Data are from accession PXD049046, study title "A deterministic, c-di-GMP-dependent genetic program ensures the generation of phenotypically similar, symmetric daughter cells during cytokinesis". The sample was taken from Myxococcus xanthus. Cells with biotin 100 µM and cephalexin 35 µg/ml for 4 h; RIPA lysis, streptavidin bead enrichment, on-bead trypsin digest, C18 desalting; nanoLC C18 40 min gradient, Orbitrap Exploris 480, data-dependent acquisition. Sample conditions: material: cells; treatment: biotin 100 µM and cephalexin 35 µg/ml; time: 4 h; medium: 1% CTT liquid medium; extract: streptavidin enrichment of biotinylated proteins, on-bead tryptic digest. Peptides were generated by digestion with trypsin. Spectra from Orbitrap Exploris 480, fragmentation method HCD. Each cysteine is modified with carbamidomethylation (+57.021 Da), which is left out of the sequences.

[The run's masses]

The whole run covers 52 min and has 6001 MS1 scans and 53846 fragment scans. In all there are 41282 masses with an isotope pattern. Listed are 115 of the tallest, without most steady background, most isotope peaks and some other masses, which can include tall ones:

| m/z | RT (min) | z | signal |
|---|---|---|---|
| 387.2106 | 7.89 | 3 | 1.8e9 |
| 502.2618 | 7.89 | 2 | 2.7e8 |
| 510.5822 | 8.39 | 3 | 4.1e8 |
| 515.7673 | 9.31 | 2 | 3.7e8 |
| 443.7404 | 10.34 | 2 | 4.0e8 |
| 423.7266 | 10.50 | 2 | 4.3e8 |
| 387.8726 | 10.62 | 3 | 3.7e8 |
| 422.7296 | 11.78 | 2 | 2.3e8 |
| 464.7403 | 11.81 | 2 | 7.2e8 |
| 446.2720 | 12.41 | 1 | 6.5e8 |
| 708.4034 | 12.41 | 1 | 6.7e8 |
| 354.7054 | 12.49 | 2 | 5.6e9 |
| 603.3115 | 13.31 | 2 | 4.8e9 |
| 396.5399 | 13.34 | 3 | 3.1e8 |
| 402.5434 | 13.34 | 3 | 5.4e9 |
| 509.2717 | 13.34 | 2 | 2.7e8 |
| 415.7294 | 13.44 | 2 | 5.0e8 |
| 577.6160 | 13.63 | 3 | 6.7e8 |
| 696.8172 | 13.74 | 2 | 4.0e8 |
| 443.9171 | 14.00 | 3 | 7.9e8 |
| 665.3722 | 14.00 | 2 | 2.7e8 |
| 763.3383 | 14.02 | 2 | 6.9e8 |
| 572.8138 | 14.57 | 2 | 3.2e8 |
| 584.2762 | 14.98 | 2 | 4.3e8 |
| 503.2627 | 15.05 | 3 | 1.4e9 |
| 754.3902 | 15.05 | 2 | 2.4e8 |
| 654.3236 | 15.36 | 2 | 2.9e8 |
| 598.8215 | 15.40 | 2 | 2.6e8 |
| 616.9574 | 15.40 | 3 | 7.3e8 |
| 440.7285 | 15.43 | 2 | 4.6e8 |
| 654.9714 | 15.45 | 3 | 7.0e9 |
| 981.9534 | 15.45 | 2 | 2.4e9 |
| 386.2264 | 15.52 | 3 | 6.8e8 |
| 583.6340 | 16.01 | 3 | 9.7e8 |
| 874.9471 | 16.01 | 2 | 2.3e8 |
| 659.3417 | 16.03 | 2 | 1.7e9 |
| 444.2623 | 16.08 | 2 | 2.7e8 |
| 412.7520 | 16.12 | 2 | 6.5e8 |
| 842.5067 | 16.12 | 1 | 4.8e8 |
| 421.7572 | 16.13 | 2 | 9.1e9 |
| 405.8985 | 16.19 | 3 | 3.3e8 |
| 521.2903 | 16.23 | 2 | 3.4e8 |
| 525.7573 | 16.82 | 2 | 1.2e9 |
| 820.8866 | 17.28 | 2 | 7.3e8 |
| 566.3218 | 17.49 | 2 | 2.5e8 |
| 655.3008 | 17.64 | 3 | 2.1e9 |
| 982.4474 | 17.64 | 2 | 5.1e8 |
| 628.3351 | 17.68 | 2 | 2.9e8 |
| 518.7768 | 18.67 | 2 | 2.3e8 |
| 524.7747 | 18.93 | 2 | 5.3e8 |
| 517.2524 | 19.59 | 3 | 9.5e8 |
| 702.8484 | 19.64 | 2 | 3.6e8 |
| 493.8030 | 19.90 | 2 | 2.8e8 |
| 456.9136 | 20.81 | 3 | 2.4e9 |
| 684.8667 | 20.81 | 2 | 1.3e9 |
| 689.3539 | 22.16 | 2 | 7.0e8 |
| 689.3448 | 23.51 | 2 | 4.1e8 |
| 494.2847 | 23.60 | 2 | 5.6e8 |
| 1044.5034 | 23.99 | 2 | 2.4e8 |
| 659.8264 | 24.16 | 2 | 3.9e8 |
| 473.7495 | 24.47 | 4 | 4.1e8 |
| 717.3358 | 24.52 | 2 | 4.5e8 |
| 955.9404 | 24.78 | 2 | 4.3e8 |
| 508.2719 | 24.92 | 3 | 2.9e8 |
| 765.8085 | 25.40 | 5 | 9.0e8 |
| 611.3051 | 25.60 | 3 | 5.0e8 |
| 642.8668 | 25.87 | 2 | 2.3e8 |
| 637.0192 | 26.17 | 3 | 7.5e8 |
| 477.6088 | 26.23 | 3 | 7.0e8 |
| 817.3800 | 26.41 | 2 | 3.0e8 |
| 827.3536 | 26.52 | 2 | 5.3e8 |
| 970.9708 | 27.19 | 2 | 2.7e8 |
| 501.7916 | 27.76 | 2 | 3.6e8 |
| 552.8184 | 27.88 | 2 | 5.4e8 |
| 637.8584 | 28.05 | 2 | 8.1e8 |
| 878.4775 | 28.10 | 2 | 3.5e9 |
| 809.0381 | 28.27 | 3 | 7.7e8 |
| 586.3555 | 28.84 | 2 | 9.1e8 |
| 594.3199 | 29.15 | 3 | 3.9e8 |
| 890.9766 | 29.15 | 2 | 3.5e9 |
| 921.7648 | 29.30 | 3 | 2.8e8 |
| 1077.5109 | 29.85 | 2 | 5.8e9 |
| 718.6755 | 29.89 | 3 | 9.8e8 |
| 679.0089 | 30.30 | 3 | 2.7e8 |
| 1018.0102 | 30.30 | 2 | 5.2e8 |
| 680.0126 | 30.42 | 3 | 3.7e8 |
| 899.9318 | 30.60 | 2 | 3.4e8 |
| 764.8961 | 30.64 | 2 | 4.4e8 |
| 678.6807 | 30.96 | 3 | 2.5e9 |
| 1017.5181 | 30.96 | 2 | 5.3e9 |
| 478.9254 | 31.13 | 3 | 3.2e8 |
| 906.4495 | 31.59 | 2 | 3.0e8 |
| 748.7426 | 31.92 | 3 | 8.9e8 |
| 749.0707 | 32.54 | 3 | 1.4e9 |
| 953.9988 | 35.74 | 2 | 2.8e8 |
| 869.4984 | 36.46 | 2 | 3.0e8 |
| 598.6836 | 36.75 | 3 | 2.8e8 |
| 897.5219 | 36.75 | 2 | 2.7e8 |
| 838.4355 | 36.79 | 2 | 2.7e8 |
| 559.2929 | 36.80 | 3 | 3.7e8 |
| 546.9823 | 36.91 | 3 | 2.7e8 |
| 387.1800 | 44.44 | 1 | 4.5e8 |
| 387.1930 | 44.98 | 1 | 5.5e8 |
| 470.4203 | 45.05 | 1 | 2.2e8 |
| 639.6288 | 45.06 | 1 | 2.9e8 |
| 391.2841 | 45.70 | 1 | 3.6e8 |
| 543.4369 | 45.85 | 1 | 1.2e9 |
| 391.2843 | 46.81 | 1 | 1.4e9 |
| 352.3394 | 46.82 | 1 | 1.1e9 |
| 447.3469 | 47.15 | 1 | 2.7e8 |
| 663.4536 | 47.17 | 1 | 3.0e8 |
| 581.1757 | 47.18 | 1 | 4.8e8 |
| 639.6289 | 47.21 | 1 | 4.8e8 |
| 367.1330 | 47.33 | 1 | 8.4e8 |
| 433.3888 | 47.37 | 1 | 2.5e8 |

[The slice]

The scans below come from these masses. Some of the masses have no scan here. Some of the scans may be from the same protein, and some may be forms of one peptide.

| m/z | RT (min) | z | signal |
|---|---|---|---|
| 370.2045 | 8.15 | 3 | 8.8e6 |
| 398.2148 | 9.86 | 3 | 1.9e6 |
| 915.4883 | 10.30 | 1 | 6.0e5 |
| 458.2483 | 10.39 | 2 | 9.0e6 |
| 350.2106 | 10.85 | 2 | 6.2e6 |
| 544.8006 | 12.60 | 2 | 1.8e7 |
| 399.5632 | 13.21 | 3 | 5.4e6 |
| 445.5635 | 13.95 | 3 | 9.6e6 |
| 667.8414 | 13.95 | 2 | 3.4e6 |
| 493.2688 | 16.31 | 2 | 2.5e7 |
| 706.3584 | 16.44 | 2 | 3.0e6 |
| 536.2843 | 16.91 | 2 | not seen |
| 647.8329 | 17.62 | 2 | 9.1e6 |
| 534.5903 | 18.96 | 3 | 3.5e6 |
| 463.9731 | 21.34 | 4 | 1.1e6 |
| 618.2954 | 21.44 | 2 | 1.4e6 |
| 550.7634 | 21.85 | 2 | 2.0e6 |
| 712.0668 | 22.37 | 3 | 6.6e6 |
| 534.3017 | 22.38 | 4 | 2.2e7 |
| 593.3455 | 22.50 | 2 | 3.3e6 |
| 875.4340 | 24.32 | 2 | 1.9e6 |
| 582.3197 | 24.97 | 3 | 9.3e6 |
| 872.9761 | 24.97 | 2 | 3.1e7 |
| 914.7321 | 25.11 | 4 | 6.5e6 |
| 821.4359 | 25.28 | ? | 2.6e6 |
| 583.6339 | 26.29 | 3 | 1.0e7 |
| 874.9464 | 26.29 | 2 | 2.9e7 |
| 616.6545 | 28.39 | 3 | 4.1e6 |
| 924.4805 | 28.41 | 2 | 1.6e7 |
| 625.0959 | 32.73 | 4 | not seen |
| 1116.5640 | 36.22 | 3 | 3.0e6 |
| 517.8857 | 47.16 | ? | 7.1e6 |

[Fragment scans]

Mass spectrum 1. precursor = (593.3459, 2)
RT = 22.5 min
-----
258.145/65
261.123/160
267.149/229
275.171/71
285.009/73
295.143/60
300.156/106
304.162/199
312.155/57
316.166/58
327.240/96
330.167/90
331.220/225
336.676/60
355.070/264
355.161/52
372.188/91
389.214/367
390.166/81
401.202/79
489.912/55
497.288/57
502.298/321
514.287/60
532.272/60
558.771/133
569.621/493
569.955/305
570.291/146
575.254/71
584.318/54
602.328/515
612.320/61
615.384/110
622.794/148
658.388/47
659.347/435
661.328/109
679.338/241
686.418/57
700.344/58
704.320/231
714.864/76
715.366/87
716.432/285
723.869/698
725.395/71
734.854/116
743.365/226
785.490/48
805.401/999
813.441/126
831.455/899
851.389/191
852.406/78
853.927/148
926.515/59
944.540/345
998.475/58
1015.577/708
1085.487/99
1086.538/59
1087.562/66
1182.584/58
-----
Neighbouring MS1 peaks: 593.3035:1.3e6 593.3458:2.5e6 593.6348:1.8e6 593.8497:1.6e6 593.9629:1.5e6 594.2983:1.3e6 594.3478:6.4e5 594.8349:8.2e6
Top hit: AVAIDTIINQK (0.99)
Source protein: ATP synthase subunit alpha (atpA, Q07405)
Peak assignments: [(275.171, "y2"), (389.214, "y3"), (502.298, "y4"), (615.384, "y5"), (716.432, "y6"), (831.455, "y7"), (944.540, "y8"), (1015.577, "y9"), (258.145, "y2-NH3"), (372.188, "y3-NH3"), (813.441, "y7-H2O"), (300.156, "internal AID"), (312.155, "internal IDT-H2O"), (330.167, "internal IDT"), (401.202, "internal AIDT")]

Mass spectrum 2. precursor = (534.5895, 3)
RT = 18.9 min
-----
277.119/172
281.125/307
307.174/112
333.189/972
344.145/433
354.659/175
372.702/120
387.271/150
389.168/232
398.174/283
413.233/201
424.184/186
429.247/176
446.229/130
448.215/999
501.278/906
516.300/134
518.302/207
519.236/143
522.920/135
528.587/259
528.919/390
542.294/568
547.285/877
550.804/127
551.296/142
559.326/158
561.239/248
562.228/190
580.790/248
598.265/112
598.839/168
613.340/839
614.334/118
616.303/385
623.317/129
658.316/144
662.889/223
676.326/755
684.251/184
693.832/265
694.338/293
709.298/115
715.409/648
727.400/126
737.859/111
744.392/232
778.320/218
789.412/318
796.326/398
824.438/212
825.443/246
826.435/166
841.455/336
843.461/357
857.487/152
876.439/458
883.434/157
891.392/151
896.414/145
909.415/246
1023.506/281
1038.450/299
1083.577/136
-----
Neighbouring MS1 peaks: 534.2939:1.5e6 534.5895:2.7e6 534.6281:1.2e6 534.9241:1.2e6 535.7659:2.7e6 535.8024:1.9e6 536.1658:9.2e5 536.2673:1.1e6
Top hit: QSPEHFSLEVDGTR (0.99)
Source protein: DUF3445 domain-containing protein (MXAN_7111, Q1CWJ9)
Peak assignments: [(333.189, "y3"), (448.215, "y4"), (547.285, "y5"), (676.326, "y6"), (789.412, "y7"), (876.439, "y8"), (1023.506, "y9"), (580.790, "y10(2+)"), (693.832, "y12(2+)"), (658.316, "y6-H2O"), (424.184, "b4-H2O"), (561.239, "b5-H2O"), (562.228, "b5-NH3"), (281.125, "b5-H2O(2+)"), (709.298, "b6-NH3"), (354.659, "b6-H2O(2+)"), (796.326, "b7-NH3"), (398.174, "b7-H2O(2+)"), (909.415, "b8-NH3"), (1038.450, "b9-NH3"), (519.236, "b9-H2O(2+)"), (528.587, "precursor-H2O(3+)"), (528.919, "precursor-NH3(3+)"), (344.145, "internal EVD"), (598.265, "internal PEHFS"), (694.338, "y12(2+) 13C")]
Likely interfering peptide: FEKLPELKDPTQR [z=3] - b2 277.119, y4 501.278, y5 616.303, b6 744.392, y7 857.487, y9 1083.577

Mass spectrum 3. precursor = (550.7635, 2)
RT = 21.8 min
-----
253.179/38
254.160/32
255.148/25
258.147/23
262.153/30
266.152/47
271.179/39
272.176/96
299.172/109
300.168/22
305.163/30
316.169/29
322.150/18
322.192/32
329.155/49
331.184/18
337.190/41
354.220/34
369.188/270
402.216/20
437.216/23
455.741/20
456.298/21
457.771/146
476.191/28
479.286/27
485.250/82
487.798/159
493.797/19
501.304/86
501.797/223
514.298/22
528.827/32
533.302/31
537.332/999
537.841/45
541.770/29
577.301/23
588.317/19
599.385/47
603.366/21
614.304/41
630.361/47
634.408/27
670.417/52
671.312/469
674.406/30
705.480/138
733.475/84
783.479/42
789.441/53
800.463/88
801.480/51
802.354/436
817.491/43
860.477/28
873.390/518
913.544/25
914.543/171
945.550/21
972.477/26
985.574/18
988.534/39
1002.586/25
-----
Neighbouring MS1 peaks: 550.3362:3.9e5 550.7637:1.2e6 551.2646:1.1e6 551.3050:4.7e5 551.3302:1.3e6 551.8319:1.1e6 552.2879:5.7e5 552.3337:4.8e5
Top hit: AGVAMGEYFR (0.99)
Source protein: ATP synthase subunit alpha (atpA, Q07405)
Peak assignments: [(322.192, "y2"), (485.250, "y3"), (614.304, "y4"), (671.312, "y5"), (802.354, "y6"), (873.390, "y7"), (972.477, "y8"), (299.172, "b4"), (305.163, "y2-NH3"), (271.179, "a4")]

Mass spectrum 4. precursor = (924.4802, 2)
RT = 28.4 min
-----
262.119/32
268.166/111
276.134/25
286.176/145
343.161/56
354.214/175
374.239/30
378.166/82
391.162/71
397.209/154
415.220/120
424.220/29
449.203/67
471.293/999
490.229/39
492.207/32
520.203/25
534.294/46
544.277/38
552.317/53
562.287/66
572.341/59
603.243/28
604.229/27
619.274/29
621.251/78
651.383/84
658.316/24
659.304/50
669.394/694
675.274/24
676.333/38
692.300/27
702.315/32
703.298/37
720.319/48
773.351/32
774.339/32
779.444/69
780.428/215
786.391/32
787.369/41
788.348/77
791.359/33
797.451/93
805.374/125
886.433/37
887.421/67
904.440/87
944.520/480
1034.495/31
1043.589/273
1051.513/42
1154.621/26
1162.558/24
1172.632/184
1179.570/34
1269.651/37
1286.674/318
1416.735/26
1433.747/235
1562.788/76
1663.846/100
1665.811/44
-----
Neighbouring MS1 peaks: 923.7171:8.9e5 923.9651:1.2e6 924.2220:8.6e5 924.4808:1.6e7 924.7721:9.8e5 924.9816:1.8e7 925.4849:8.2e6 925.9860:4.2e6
Top hit: AITEFNEVFQPTPGAKV (0.99)
Source protein: ATP synthase subunit alpha (atpA, Q07405)
Peak assignments: [(374.239, "y4"), (471.293, "y5"), (572.341, "y6"), (669.394, "y7"), (797.451, "y8"), (944.520, "y9"), (1043.589, "y10"), (1172.632, "y11"), (1286.674, "y12"), (1433.747, "y13"), (1562.788, "y14"), (1663.846, "y15"), (286.176, "b3"), (415.220, "b4"), (562.287, "b5"), (676.333, "b6"), (805.374, "b7"), (904.440, "b8"), (1051.513, "b9"), (1179.570, "b10"), (651.383, "y7-H2O"), (779.444, "y8-H2O"), (780.428, "y8-NH3"), (1154.621, "y11-H2O"), (1269.651, "y12-NH3"), (268.166, "b3-H2O"), (397.209, "b4-H2O"), (544.277, "b5-H2O"), (658.316, "b6-H2O"), (659.304, "b6-NH3"), (787.369, "b7-H2O"), (788.348, "b7-NH3"), (886.433, "b8-H2O"), (887.421, "b8-NH3"), (534.294, "a5"), (262.119, "internal FN"), (276.134, "internal FQ"), (343.161, "internal NEV"), (354.214, "internal PGAK"), (378.166, "internal TEF"), (391.162, "internal EFN"), (424.220, "internal QPTP"), (490.229, "internal FNEV"), (492.207, "internal TEFN"), (520.203, "internal EFNE"), (552.317, "internal PTPGAK")]

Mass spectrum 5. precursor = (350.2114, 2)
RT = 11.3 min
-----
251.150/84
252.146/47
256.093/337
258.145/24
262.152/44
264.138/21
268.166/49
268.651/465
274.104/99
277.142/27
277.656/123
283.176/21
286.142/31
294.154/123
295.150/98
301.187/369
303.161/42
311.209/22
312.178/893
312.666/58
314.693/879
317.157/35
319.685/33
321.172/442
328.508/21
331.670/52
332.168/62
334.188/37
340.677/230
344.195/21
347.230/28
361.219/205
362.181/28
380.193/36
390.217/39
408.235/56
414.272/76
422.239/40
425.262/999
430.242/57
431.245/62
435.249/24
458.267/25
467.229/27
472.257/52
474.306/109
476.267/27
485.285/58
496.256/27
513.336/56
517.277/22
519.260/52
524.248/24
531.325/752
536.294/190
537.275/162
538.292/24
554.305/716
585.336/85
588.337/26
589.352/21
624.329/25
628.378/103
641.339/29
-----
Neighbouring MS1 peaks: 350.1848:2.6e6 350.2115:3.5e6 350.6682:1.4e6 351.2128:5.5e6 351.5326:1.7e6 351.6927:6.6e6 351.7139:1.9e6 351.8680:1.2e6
Top hit: APGIVSR (0.85); alternatively other (0.15)
Source protein: ATP synthase subunit alpha (atpA, Q07405)
Peak assignments: [(262.152, "y2"), (361.219, "y3"), (474.306, "y4"), (531.325, "y5"), (628.378, "y6"), (314.693, "y6(2+)"), (344.195, "y3-NH3"), (268.166, "internal PGI")]

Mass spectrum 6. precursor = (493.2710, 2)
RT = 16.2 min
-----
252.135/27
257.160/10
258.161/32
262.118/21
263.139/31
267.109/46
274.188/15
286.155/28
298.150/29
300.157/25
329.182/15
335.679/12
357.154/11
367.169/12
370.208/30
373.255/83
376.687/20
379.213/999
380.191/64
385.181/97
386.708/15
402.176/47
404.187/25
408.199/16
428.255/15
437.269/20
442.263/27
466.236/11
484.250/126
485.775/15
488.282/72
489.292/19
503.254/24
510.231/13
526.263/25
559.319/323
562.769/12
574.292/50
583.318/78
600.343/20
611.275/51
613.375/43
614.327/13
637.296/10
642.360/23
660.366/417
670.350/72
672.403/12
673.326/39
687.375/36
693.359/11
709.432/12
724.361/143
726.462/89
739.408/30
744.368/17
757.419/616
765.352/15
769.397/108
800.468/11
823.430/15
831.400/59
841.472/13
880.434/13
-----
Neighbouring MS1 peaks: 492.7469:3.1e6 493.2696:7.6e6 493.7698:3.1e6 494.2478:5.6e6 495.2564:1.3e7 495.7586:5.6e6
Top hit: DIPTADVVR (0.99)
Source protein: ATP synthase subunit alpha (atpA, Q07405)
Peak assignments: [(274.188, "y2"), (373.255, "y3"), (488.282, "y4"), (559.319, "y5"), (660.366, "y6"), (757.419, "y7"), (379.213, "y7(2+)"), (257.160, "y2-NH3"), (642.360, "y6-H2O"), (739.408, "y7-H2O"), (370.208, "y7-H2O(2+)")]
Likely interfering peptide: GVSAFSYTR [z=2] - y4 526.263, y5 673.326, y6 744.368, y7 831.400

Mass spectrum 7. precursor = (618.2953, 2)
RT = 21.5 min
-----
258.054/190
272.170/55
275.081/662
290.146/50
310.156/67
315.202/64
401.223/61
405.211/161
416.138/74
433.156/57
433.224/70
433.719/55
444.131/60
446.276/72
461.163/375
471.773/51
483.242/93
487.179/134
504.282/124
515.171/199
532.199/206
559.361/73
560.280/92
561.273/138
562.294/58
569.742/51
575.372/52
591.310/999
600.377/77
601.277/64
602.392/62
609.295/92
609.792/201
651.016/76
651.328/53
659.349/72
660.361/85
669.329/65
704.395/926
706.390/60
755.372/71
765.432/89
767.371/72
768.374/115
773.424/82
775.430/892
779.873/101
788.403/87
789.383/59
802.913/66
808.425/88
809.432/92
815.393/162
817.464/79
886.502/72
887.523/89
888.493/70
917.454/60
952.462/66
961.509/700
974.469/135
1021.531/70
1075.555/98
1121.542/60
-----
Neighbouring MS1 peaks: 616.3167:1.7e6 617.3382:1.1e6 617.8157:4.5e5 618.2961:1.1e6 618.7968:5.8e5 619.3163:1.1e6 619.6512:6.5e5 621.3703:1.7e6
Top hit: CNWAISVTER (0.99)
Source protein: DUF3445 domain-containing protein (MXAN_7111, Q1CWJ9)
Peak assignments: [(405.211, "y3"), (504.282, "y4"), (591.310, "y5"), (704.395, "y6"), (775.430, "y7"), (961.509, "y8"), (1075.555, "y9"), (275.081, "b2"), (461.163, "b3"), (532.199, "b4"), (258.054, "b2-NH3"), (444.131, "b3-NH3"), (515.171, "b4-NH3"), (609.295, "precursor-H2O(2+)"), (609.792, "precursor-NH3(2+)")]

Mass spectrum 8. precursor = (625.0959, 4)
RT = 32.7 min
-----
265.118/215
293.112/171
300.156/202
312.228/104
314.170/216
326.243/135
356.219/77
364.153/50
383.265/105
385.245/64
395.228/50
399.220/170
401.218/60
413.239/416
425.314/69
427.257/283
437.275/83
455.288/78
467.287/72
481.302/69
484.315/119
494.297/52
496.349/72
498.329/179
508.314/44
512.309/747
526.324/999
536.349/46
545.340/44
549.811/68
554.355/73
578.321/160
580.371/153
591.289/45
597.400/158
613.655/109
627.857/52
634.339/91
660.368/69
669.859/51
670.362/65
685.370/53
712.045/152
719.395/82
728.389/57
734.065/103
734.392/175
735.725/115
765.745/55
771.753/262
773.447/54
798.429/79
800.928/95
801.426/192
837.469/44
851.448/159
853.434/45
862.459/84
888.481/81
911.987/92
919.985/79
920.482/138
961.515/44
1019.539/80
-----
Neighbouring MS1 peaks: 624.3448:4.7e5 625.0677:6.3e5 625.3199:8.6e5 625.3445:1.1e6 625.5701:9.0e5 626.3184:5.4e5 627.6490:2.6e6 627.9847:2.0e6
Top hit: AILFTIHTYVAPVASEVEAPGRR (0.90)
Source protein: DUF3445 domain-containing protein (MXAN_7111, Q1CWJ9)
Peak assignments: [(685.370, "y6"), (634.339, "y12(2+)"), (669.859, "y13(2+)"), (719.395, "y14(2+)"), (800.928, "y15(2+)"), (851.448, "y16(2+)"), (919.985, "y17(2+)"), (613.655, "y17(3+)"), (734.065, "y20(3+)"), (771.753, "y21(3+)"), (467.287, "y4-H2O"), (670.362, "y13(2+) 13C"), (920.482, "y17(2+) 13C")]

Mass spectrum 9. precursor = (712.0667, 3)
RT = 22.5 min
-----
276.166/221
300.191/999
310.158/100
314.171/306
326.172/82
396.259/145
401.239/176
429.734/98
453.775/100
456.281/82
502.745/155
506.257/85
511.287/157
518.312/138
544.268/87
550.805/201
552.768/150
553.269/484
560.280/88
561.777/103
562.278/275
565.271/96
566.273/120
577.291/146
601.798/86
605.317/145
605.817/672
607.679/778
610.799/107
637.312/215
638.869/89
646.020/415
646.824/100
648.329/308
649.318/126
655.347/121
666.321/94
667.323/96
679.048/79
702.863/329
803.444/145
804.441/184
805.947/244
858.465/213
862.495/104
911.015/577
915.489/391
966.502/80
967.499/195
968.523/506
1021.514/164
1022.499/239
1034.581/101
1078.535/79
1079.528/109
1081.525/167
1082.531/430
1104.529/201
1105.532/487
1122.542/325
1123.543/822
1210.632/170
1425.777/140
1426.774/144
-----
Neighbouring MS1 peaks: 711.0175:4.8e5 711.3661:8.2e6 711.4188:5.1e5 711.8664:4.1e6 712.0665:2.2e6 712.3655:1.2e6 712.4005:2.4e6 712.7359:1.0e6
Top hit: VVDPLGKPLDGKGPIAATETR (0.99)
Source protein: ATP synthase subunit alpha (atpA, Q07405)
Peak assignments: [(276.166, "y2"), (506.257, "y4"), (577.291, "y5"), (648.329, "y6"), (858.465, "y8"), (429.734, "y8(2+)"), (915.489, "y9"), (550.805, "y11(2+)"), (1425.777, "y14"), (805.947, "y16(2+)"), (862.495, "y17(2+)"), (911.015, "y18(2+)"), (607.679, "y18(3+)"), (968.523, "y19(2+)"), (646.020, "y19(3+)"), (679.048, "y20(3+)"), (314.171, "b3"), (1034.581, "b10"), (638.869, "b13(2+)"), (326.172, "internal DPL"), (396.259, "internal PLGK"), (511.287, "internal PLDGK"), (1426.774, "y14 13C")]
Likely interfering peptide: LVKDYGEVPFVR [z=2] - b4 456.281, y7 803.444, y8 966.502, y9 1081.525

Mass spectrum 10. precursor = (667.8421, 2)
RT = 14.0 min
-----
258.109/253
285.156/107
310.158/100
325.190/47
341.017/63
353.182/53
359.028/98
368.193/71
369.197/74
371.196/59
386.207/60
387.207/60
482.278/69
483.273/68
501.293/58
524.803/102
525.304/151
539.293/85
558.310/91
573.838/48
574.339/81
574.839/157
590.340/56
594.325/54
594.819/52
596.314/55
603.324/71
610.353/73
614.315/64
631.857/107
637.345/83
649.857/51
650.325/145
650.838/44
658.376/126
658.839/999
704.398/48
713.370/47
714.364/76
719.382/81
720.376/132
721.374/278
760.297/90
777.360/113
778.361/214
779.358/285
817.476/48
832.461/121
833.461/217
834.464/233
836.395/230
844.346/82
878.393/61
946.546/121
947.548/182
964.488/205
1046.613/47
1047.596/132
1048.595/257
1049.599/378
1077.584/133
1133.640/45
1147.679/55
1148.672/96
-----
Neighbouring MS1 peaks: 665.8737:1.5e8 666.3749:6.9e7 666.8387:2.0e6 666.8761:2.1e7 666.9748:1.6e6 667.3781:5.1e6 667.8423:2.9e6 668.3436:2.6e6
Top hit: EQIKDYGK[+226.0776]K (0.85); alternatively other (0.15)
Source protein: ATP synthase subunit alpha (atpA, Q07405)
Peak assignments: [(501.293, "y2"), (558.310, "y3"), (721.374, "y4"), (836.395, "y5"), (964.488, "y6"), (1077.584, "y7"), (539.293, "y7(2+)"), (603.324, "y8(2+)"), (258.109, "b2"), (371.196, "b3"), (614.315, "b5"), (483.273, "y2-H2O"), (594.325, "y8-H2O(2+)"), (594.819, "y8-NH3(2+)"), (353.182, "b3-H2O"), (596.314, "b5-H2O"), (658.839, "precursor-H2O(2+)")]

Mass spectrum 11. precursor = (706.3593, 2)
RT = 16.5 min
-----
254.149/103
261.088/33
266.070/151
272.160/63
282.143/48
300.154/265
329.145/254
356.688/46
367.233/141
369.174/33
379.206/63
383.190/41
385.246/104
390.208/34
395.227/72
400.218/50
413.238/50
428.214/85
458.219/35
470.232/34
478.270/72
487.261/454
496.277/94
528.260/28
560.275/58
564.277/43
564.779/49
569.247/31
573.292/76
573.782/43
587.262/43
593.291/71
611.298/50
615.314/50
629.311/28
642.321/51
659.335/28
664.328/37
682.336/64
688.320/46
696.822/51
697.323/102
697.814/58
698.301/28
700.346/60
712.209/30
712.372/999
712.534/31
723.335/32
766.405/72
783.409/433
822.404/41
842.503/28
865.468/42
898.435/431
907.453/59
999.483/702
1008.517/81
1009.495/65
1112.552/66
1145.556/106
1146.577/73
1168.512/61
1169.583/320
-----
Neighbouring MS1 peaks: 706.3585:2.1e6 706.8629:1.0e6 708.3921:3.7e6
Top hit: ELGLTDAPQPSQR (0.99)
Source protein: SDR family oxidoreductase (HNV28_16570, A0A7Y4IIK5)
Peak assignments: [(390.208, "y3"), (487.261, "y4"), (615.314, "y5"), (712.372, "y6"), (356.688, "y6(2+)"), (783.409, "y7"), (898.435, "y8"), (999.483, "y9"), (1112.552, "y10"), (1169.583, "y11"), (300.154, "b3"), (413.238, "b4"), (629.311, "b6"), (700.346, "b7"), (470.232, "y4-NH3"), (282.143, "b3-H2O"), (395.227, "b4-H2O"), (496.277, "b5-H2O"), (611.298, "b6-H2O"), (682.336, "b7-H2O"), (907.453, "b9-H2O"), (272.160, "a3"), (385.246, "a4")]

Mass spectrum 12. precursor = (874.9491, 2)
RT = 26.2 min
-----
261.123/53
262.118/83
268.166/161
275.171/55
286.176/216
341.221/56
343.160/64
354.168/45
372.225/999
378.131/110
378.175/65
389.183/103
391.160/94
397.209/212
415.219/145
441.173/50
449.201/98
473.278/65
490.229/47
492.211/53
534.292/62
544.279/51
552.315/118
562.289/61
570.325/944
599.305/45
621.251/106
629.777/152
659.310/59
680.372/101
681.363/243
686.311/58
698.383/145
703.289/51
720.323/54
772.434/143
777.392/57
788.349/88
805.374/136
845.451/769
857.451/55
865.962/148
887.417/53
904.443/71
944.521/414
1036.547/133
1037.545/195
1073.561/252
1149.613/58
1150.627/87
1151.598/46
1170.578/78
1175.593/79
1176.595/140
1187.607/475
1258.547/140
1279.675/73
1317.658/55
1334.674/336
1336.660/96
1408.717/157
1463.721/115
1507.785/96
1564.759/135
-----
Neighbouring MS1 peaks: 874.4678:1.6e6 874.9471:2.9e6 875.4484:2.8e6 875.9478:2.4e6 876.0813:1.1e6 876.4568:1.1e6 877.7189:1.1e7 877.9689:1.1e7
Relative to scan 4, the neutral mass is about 99.06 Da lighter. The peaks in common include that scan's b3, b4, b5, b7 and b8. Shifted by that mass: scan 4's y4 to 275.171 (y3 here), y5 to 372.225 (y4 here), y7 to 570.325 (y6 here), y8 to 698.383 (y7 here), y9 to 845.451 (y8 here).
Top hit: AITEFNEVFQPTPGAK (0.99)
Source protein: ATP synthase subunit alpha (atpA, Q07405)
Peak assignments: [(275.171, "y3"), (372.225, "y4"), (570.325, "y6"), (698.383, "y7"), (845.451, "y8"), (944.521, "y9"), (1073.561, "y10"), (1187.607, "y11"), (1334.674, "y12"), (1463.721, "y13"), (1564.759, "y14"), (286.176, "b3"), (415.219, "b4"), (562.289, "b5"), (805.374, "b7"), (904.443, "b8"), (552.315, "y6-H2O"), (680.372, "y7-H2O"), (681.363, "y7-NH3"), (1170.578, "y11-NH3"), (1317.658, "y12-NH3"), (268.166, "b3-H2O"), (397.209, "b4-H2O"), (544.279, "b5-H2O"), (659.310, "b6-NH3"), (788.349, "b7-NH3"), (887.417, "b8-NH3"), (534.292, "a5"), (262.118, "internal FN"), (343.160, "internal NEV"), (391.160, "internal EFN"), (490.229, "internal FNEV"), (492.211, "internal TEFN")]

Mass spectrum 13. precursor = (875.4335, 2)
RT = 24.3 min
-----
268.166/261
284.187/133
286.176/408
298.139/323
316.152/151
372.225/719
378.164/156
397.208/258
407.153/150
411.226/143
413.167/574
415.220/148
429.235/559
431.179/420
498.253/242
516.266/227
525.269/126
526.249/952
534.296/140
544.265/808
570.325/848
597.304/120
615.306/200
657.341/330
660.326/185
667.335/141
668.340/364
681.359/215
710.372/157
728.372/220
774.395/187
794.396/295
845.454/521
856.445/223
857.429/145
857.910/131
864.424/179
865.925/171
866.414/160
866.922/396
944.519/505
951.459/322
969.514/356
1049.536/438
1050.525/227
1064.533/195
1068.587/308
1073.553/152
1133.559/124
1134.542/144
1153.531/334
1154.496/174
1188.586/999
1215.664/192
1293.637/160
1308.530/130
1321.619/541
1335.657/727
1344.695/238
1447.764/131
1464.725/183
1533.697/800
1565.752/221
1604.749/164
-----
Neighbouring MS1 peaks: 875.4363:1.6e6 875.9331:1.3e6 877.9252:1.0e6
Relative to scan 12, this peptide measures about 0.97 Da heavier. Shared peaks include scan 12's b3, b4, y4, y6, y8, y9 and y10. Moved by the same mass: scan 12's y11 to 1188.586, y12 to 1335.657, y14 to 1565.752.
Top hit: AITEFN[+0.9840]EVFQPTPGAK (0.99)
Source protein: ATP synthase subunit alpha (atpA, Q07405)
Peak assignments: [(372.225, "y4"), (570.325, "y6"), (845.454, "y8"), (944.519, "y9"), (1073.553, "y10"), (1188.586, "y11"), (1335.657, "y12"), (668.340, "y12(2+)"), (1565.752, "y14"), (286.176, "b3"), (415.220, "b4"), (681.359, "y7-NH3"), (268.166, "b3-H2O"), (397.208, "b4-H2O"), (866.922, "precursor-NH3(2+)"), (378.164, "internal TEF")]

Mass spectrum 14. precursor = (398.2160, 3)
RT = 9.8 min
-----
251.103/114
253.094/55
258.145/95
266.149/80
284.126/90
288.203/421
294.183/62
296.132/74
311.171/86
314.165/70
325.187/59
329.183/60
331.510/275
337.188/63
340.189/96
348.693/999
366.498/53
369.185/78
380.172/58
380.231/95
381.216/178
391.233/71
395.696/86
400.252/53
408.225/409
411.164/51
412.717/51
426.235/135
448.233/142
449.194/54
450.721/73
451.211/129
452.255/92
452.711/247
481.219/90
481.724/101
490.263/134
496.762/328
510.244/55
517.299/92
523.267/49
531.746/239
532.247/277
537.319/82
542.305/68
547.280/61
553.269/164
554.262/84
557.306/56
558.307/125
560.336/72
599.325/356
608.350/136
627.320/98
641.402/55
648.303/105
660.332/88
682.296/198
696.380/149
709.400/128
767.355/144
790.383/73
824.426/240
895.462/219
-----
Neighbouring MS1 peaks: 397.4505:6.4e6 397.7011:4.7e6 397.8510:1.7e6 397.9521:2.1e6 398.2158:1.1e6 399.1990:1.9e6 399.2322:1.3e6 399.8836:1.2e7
Top hit: TVPADTAAYKR (0.99)
Source protein: DUF3445 domain-containing protein (MXAN_7111, Q1CWJ9)
Peak assignments: [(537.319, "y4"), (608.350, "y5"), (709.400, "y6"), (824.426, "y7"), (412.717, "y7(2+)"), (895.462, "y8"), (448.233, "y8(2+)"), (496.762, "y9(2+)"), (331.510, "y9(3+)")]
Likely interfering peptide: VPGGPNVR [z=2] - b4 311.171, b5 408.225, y5 542.305, y6 599.325, y7 696.380

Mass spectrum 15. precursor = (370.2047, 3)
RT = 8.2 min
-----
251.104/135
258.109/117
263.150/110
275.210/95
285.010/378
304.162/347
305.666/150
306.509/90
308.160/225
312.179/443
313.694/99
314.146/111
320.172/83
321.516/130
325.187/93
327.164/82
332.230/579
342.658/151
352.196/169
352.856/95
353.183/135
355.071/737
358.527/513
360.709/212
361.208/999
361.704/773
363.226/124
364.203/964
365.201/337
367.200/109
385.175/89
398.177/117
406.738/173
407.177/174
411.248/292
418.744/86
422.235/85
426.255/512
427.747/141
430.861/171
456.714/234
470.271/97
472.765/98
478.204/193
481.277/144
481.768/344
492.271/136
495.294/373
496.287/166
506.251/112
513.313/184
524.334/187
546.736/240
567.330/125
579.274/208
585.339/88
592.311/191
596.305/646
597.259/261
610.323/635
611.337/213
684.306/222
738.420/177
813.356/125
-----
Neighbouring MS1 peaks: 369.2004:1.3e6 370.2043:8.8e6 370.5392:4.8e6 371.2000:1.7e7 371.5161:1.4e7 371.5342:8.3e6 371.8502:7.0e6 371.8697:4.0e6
Compared with scan 10, the neutral mass is about 226.08 Da lighter. Recurring here: that scan's b2. Moved by the same mass: that scan's y2 to 275.210, y3 to 332.230, y4 to 495.294, y5 to 610.323, y6 to 738.420.
Top hit: EQIKDYGKK (0.99)
Source protein: ATP synthase subunit alpha (atpA, Q07405)
Peak assignments: [(275.210, "y2"), (332.230, "y3"), (495.294, "y4"), (610.323, "y5"), (305.666, "y5(2+)"), (738.420, "y6"), (426.255, "y7(2+)"), (258.109, "b2"), (592.311, "y5-H2O"), (360.709, "y6-H2O(2+)"), (481.768, "y8-NH3(2+)"), (353.183, "b3-H2O"), (481.277, "b4-H2O"), (596.305, "b5-H2O"), (364.203, "precursor-H2O(3+)")]

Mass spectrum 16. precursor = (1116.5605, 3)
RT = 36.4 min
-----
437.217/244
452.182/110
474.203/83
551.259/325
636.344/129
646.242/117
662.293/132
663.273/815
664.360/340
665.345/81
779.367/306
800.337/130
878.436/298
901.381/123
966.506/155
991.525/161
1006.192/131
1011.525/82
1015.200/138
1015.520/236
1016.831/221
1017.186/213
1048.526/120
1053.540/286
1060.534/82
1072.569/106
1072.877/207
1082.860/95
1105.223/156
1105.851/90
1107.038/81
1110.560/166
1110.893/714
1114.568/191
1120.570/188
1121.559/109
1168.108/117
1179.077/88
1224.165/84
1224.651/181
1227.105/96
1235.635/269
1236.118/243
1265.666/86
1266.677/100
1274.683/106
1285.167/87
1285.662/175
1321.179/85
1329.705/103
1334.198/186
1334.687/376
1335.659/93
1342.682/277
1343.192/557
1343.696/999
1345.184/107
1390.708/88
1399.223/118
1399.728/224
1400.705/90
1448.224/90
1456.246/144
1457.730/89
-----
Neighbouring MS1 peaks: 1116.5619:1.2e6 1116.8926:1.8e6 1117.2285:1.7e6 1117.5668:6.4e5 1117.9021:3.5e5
Top hit: unidentified

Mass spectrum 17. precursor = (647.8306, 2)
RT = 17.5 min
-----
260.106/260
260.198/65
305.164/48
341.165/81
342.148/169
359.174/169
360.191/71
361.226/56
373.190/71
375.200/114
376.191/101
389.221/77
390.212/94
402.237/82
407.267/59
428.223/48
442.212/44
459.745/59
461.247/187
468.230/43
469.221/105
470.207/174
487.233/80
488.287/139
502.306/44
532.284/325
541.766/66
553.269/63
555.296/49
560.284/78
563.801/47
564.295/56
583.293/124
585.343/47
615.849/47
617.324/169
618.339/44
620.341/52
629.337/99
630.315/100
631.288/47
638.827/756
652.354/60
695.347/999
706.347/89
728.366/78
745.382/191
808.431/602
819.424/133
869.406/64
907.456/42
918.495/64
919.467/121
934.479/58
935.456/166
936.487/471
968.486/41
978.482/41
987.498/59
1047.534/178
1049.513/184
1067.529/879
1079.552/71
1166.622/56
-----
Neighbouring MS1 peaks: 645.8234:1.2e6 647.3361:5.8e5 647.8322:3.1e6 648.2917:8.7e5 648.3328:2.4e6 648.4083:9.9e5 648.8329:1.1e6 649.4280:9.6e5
Top hit: QVMQIYAATNR (0.99)
Source protein: ATP synthase subunit alpha (atpA, Q07405)
Peak assignments: [(390.212, "y3"), (461.247, "y4"), (532.284, "y5"), (695.347, "y6"), (808.431, "y7"), (936.487, "y8"), (1067.529, "y9"), (359.174, "b3"), (487.233, "b4"), (919.467, "y8-NH3"), (459.745, "y8-H2O(2+)"), (1049.513, "y9-H2O"), (341.165, "b3-H2O"), (342.148, "b3-NH3"), (469.221, "b4-H2O"), (470.207, "b4-NH3"), (583.293, "b5-NH3"), (638.827, "precursor-H2O(2+)"), (260.106, "internal MQ"), (373.190, "internal MQI")]

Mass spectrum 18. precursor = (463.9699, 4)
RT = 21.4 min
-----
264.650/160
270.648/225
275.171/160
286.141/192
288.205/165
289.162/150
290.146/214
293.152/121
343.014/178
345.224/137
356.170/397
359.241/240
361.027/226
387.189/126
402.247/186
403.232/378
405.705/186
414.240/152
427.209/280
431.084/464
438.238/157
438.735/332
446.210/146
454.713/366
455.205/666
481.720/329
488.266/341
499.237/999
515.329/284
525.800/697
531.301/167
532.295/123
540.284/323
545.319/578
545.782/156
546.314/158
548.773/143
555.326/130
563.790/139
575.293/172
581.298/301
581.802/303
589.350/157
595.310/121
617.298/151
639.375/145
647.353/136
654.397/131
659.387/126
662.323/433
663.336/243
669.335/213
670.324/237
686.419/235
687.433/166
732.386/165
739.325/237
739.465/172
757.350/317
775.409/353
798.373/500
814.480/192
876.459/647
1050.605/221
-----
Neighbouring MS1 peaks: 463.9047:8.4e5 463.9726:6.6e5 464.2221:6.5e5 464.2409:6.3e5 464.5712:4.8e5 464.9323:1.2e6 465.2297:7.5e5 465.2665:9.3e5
Top hit: AFHAWGSVAQEEHLDR (0.90)
Source protein: SDR family oxidoreductase (HNV28_16570, A0A7Y4IIK5)
Peak assignments: [(290.146, "y2"), (403.232, "y3"), (540.284, "y4"), (270.648, "y4(2+)"), (669.335, "y5"), (798.373, "y6"), (499.237, "y8(2+)"), (548.773, "y9(2+)"), (356.170, "b3"), (427.209, "b4"), (757.350, "b7"), (454.713, "y7-H2O(2+)"), (455.205, "y7-NH3(2+)"), (739.325, "b7-H2O")]

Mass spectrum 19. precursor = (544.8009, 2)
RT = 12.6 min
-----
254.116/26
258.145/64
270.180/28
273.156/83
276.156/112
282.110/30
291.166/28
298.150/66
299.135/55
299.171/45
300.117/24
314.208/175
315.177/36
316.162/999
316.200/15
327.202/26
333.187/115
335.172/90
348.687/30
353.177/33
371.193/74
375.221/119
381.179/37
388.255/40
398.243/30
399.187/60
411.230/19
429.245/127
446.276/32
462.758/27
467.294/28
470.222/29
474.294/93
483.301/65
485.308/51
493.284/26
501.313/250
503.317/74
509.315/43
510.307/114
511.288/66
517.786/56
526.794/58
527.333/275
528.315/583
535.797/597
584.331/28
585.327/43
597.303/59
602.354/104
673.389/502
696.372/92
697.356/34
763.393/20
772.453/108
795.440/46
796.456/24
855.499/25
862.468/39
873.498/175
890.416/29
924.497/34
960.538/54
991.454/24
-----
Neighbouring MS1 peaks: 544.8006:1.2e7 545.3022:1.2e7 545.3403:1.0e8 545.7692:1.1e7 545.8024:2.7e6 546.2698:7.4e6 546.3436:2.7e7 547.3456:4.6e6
Top hit: QSTVAQVVEK (0.99)
Source protein: ATP synthase subunit alpha (atpA, Q07405)
Peak assignments: [(276.156, "y2"), (375.221, "y3"), (474.294, "y4"), (602.354, "y5"), (673.389, "y6"), (772.453, "y7"), (873.498, "y8"), (960.538, "y9"), (258.145, "y2-H2O"), (585.327, "y5-NH3"), (855.499, "y8-H2O"), (299.135, "b3-H2O"), (300.117, "b3-NH3"), (399.187, "b4-NH3"), (470.222, "b5-NH3"), (597.303, "b6-H2O"), (696.372, "b7-H2O"), (697.356, "b7-NH3"), (795.440, "b8-H2O"), (535.797, "precursor-H2O(2+)"), (299.171, "internal VAQ"), (327.202, "internal QVV"), (398.243, "internal VAQV")]

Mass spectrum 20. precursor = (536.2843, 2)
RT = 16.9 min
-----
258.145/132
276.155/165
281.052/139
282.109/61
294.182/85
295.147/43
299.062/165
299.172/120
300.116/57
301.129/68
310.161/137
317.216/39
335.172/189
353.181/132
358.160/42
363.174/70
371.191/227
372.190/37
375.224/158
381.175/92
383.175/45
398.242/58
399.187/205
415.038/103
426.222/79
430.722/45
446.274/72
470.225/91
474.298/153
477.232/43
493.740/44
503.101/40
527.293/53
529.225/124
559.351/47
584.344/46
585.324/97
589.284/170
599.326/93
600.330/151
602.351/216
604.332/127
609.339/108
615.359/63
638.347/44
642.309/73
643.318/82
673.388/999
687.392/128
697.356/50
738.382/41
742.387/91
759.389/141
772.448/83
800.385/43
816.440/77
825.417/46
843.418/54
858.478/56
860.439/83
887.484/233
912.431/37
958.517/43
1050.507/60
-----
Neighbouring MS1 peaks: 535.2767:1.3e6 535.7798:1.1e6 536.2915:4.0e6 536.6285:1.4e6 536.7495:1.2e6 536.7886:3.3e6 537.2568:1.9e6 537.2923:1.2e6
Relative to scan 19, the neutral mass is about 17.03 Da lighter. Recurring here: that scan's y2, y3, y5 and y6.
Top hit: [-17.0265]-QSTVAQVVEK (0.90)
Source protein: ATP synthase subunit alpha (atpA, Q07405)
Peak assignments: [(276.155, "y2"), (375.224, "y3"), (602.351, "y5"), (673.388, "y6"), (300.116, "b3"), (399.187, "b4"), (470.225, "b5"), (697.356, "b7"), (258.145, "y2-H2O"), (584.344, "y5-H2O"), (585.324, "y5-NH3"), (282.109, "b3-H2O"), (381.175, "b4-H2O"), (371.191, "a4"), (299.172, "internal VAQ"), (398.242, "internal VAQV")]

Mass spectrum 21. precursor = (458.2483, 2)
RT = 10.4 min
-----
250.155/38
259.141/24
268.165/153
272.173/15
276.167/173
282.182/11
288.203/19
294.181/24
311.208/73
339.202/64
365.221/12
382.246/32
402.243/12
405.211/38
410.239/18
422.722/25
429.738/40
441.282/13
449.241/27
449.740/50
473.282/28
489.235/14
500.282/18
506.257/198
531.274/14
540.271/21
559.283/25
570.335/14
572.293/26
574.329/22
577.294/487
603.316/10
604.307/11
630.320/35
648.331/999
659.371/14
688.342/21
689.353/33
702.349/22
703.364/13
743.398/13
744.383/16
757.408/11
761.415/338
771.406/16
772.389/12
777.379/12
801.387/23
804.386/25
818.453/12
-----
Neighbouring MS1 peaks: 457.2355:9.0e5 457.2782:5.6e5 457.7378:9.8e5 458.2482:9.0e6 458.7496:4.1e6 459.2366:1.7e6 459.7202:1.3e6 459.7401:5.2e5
Against scan 9, the neutral mass is about 1218.70 Da lighter. Shared peaks include that scan's y2, y4, y5, y6 and y8(2+).
Top hit: GPIAATETR (0.99)
Source protein: ATP synthase subunit alpha (atpA, Q07405)
Peak assignments: [(276.167, "y2"), (405.211, "y3"), (506.257, "y4"), (577.294, "y5"), (648.331, "y6"), (761.415, "y7"), (429.738, "y8(2+)"), (268.165, "b3"), (339.202, "b4"), (410.239, "b5"), (259.141, "y2-NH3"), (489.235, "y4-NH3"), (559.283, "y5-H2O"), (630.320, "y6-H2O"), (743.398, "y7-H2O"), (744.383, "y7-NH3"), (250.155, "b3-H2O"), (311.208, "a4"), (382.246, "a5"), (449.241, "precursor-H2O(2+)"), (282.182, "internal PIA")]

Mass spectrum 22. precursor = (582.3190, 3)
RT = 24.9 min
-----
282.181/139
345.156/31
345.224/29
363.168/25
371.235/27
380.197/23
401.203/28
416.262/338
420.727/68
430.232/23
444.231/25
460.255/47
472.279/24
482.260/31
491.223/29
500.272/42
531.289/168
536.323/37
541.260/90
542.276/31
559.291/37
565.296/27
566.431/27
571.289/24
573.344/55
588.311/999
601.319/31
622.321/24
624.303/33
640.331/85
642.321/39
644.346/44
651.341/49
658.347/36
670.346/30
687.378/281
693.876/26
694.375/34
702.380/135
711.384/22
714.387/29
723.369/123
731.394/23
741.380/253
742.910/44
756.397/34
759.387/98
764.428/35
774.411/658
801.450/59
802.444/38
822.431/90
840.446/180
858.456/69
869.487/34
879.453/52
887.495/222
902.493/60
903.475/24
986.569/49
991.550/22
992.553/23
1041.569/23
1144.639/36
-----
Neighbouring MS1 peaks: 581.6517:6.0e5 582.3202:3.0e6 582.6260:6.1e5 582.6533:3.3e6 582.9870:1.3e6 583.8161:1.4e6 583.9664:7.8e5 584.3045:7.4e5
Top hit: VTVAETGTVLSVGDGIAR (0.99)
Source protein: ATP synthase subunit alpha (atpA, Q07405)
Peak assignments: [(416.262, "y4"), (531.289, "y5"), (588.311, "y6"), (687.378, "y7"), (774.411, "y8"), (887.495, "y9"), (986.569, "y10"), (1144.639, "y12"), (500.272, "b5"), (601.319, "b6"), (658.347, "b7"), (759.387, "b8"), (858.456, "b9"), (571.289, "y6-NH3"), (670.346, "y7-NH3"), (756.397, "y8-H2O"), (869.487, "y9-H2O"), (282.181, "b3-H2O"), (482.260, "b5-H2O"), (640.331, "b7-H2O"), (741.380, "b8-H2O"), (840.446, "b9-H2O"), (472.279, "a5"), (731.394, "a8"), (401.203, "internal TVAE")]

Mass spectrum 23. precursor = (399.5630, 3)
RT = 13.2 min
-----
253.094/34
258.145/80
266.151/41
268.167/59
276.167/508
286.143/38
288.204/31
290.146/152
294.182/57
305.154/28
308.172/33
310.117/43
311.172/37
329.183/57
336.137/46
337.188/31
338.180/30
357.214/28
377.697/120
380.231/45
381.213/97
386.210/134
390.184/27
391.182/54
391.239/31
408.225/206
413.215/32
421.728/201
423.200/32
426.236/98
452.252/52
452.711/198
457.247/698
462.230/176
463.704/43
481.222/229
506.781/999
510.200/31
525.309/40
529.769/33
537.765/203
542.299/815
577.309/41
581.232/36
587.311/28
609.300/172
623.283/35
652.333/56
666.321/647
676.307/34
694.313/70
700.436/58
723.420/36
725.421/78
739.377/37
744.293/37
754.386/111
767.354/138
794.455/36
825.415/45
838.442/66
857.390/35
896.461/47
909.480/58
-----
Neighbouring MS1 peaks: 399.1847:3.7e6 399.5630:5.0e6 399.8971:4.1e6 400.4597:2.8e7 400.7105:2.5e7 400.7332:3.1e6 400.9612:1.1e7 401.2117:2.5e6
Top hit: LAVAAPVREDR (0.99)
Source protein: SDR family oxidoreductase (HNV28_16570, A0A7Y4IIK5)
Peak assignments: [(290.146, "y2"), (386.210, "y6(2+)"), (421.728, "y7(2+)"), (457.247, "y8(2+)"), (506.781, "y9(2+)"), (542.299, "y10(2+)"), (754.386, "y6-NH3"), (377.697, "y6-NH3(2+)"), (825.415, "y7-NH3"), (413.215, "y7-NH3(2+)"), (896.461, "y8-NH3"), (268.167, "internal APV")]
Likely interfering peptide: EKPAVLGHDEAAYAK [z=4] - b2 258.145, y3 381.213, b4 426.236, y4 452.252, y6 652.333, y7 767.354

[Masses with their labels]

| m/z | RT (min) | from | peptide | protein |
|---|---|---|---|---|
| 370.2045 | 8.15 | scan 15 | EQIKDYGKK | atpA |
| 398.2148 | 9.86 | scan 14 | TVPADTAAYKR | DUF3445 domain-containing protein (Q1CWJ9) |
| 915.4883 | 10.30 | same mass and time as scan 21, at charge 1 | GPIAATETR | atpA |
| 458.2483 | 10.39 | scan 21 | GPIAATETR | atpA |
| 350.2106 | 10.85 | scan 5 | APGIVSR | atpA |
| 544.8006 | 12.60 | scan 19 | QSTVAQVVEK | atpA |
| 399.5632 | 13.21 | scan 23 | LAVAAPVREDR | SDR family oxidoreductase (A0A7Y4IIK5) |
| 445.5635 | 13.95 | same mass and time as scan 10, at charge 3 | EQIKDYGK[+226.0776]K | atpA |
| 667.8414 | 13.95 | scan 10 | EQIKDYGK[+226.0776]K | atpA |
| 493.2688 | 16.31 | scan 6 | DIPTADVVR | atpA |
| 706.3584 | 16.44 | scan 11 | ELGLTDAPQPSQR | SDR family oxidoreductase (A0A7Y4IIK5) |
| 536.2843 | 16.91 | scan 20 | [-17.0265]-QSTVAQVVEK | atpA |
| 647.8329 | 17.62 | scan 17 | QVMQIYAATNR | atpA |
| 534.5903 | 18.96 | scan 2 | QSPEHFSLEVDGTR | DUF3445 domain-containing protein (Q1CWJ9) |
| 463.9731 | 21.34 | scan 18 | AFHAWGSVAQEEHLDR | SDR family oxidoreductase (A0A7Y4IIK5) |
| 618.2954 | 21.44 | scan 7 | CNWAISVTER | DUF3445 domain-containing protein (Q1CWJ9) |
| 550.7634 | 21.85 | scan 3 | AGVAMGEYFR | atpA |
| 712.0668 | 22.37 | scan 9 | VVDPLGKPLDGKGPIAATETR | atpA |
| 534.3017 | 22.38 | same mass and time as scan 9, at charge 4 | VVDPLGKPLDGKGPIAATETR | atpA |
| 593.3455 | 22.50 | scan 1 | AVAIDTIINQK | atpA |
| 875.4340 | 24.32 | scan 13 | AITEFN[+0.9840]EVFQPTPGAK | atpA |
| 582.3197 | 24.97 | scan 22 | VTVAETGTVLSVGDGIAR | atpA |
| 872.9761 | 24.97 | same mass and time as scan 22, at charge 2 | VTVAETGTVLSVGDGIAR | atpA |
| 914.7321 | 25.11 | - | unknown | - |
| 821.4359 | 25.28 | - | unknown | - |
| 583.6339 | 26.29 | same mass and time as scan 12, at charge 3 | AITEFNEVFQPTPGAK | atpA |
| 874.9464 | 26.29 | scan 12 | AITEFNEVFQPTPGAK | atpA |
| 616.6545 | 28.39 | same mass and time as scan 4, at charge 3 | AITEFNEVFQPTPGAKV | atpA |
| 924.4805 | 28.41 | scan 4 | AITEFNEVFQPTPGAKV | atpA |
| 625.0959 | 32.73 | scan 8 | AILFTIHTYVAPVASEVEAPGRR | DUF3445 domain-containing protein (Q1CWJ9) |
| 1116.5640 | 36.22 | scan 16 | unknown | - |
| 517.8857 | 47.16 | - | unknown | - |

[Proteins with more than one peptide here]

- Scans 1, 3, 4, 5, 6, 9, 10, 12, 13, 15, 17, 19, 20, 21 and 22: 12 peptides of ATP synthase subunit alpha (atpA, Q07405). These scans cover residues 14-40, 107-127, 133-139, 177-187, 202-211, 241-250, 433-443, 454-462 and 499-515 of its 515 residues.
- Scans 2, 7, 8 and 14: 4 peptides of DUF3445 domain-containing protein (MXAN_7111, Q1CWJ9). These scans cover residues 78-91, 196-205, 249-271 and 280-290 of its 313 residues.
- Scans 11, 18 and 23: 3 peptides of SDR family oxidoreductase (HNV28_16570, A0A7Y4IIK5). These scans cover residues 169-181, 196-206 and 274-289 of its 502 residues.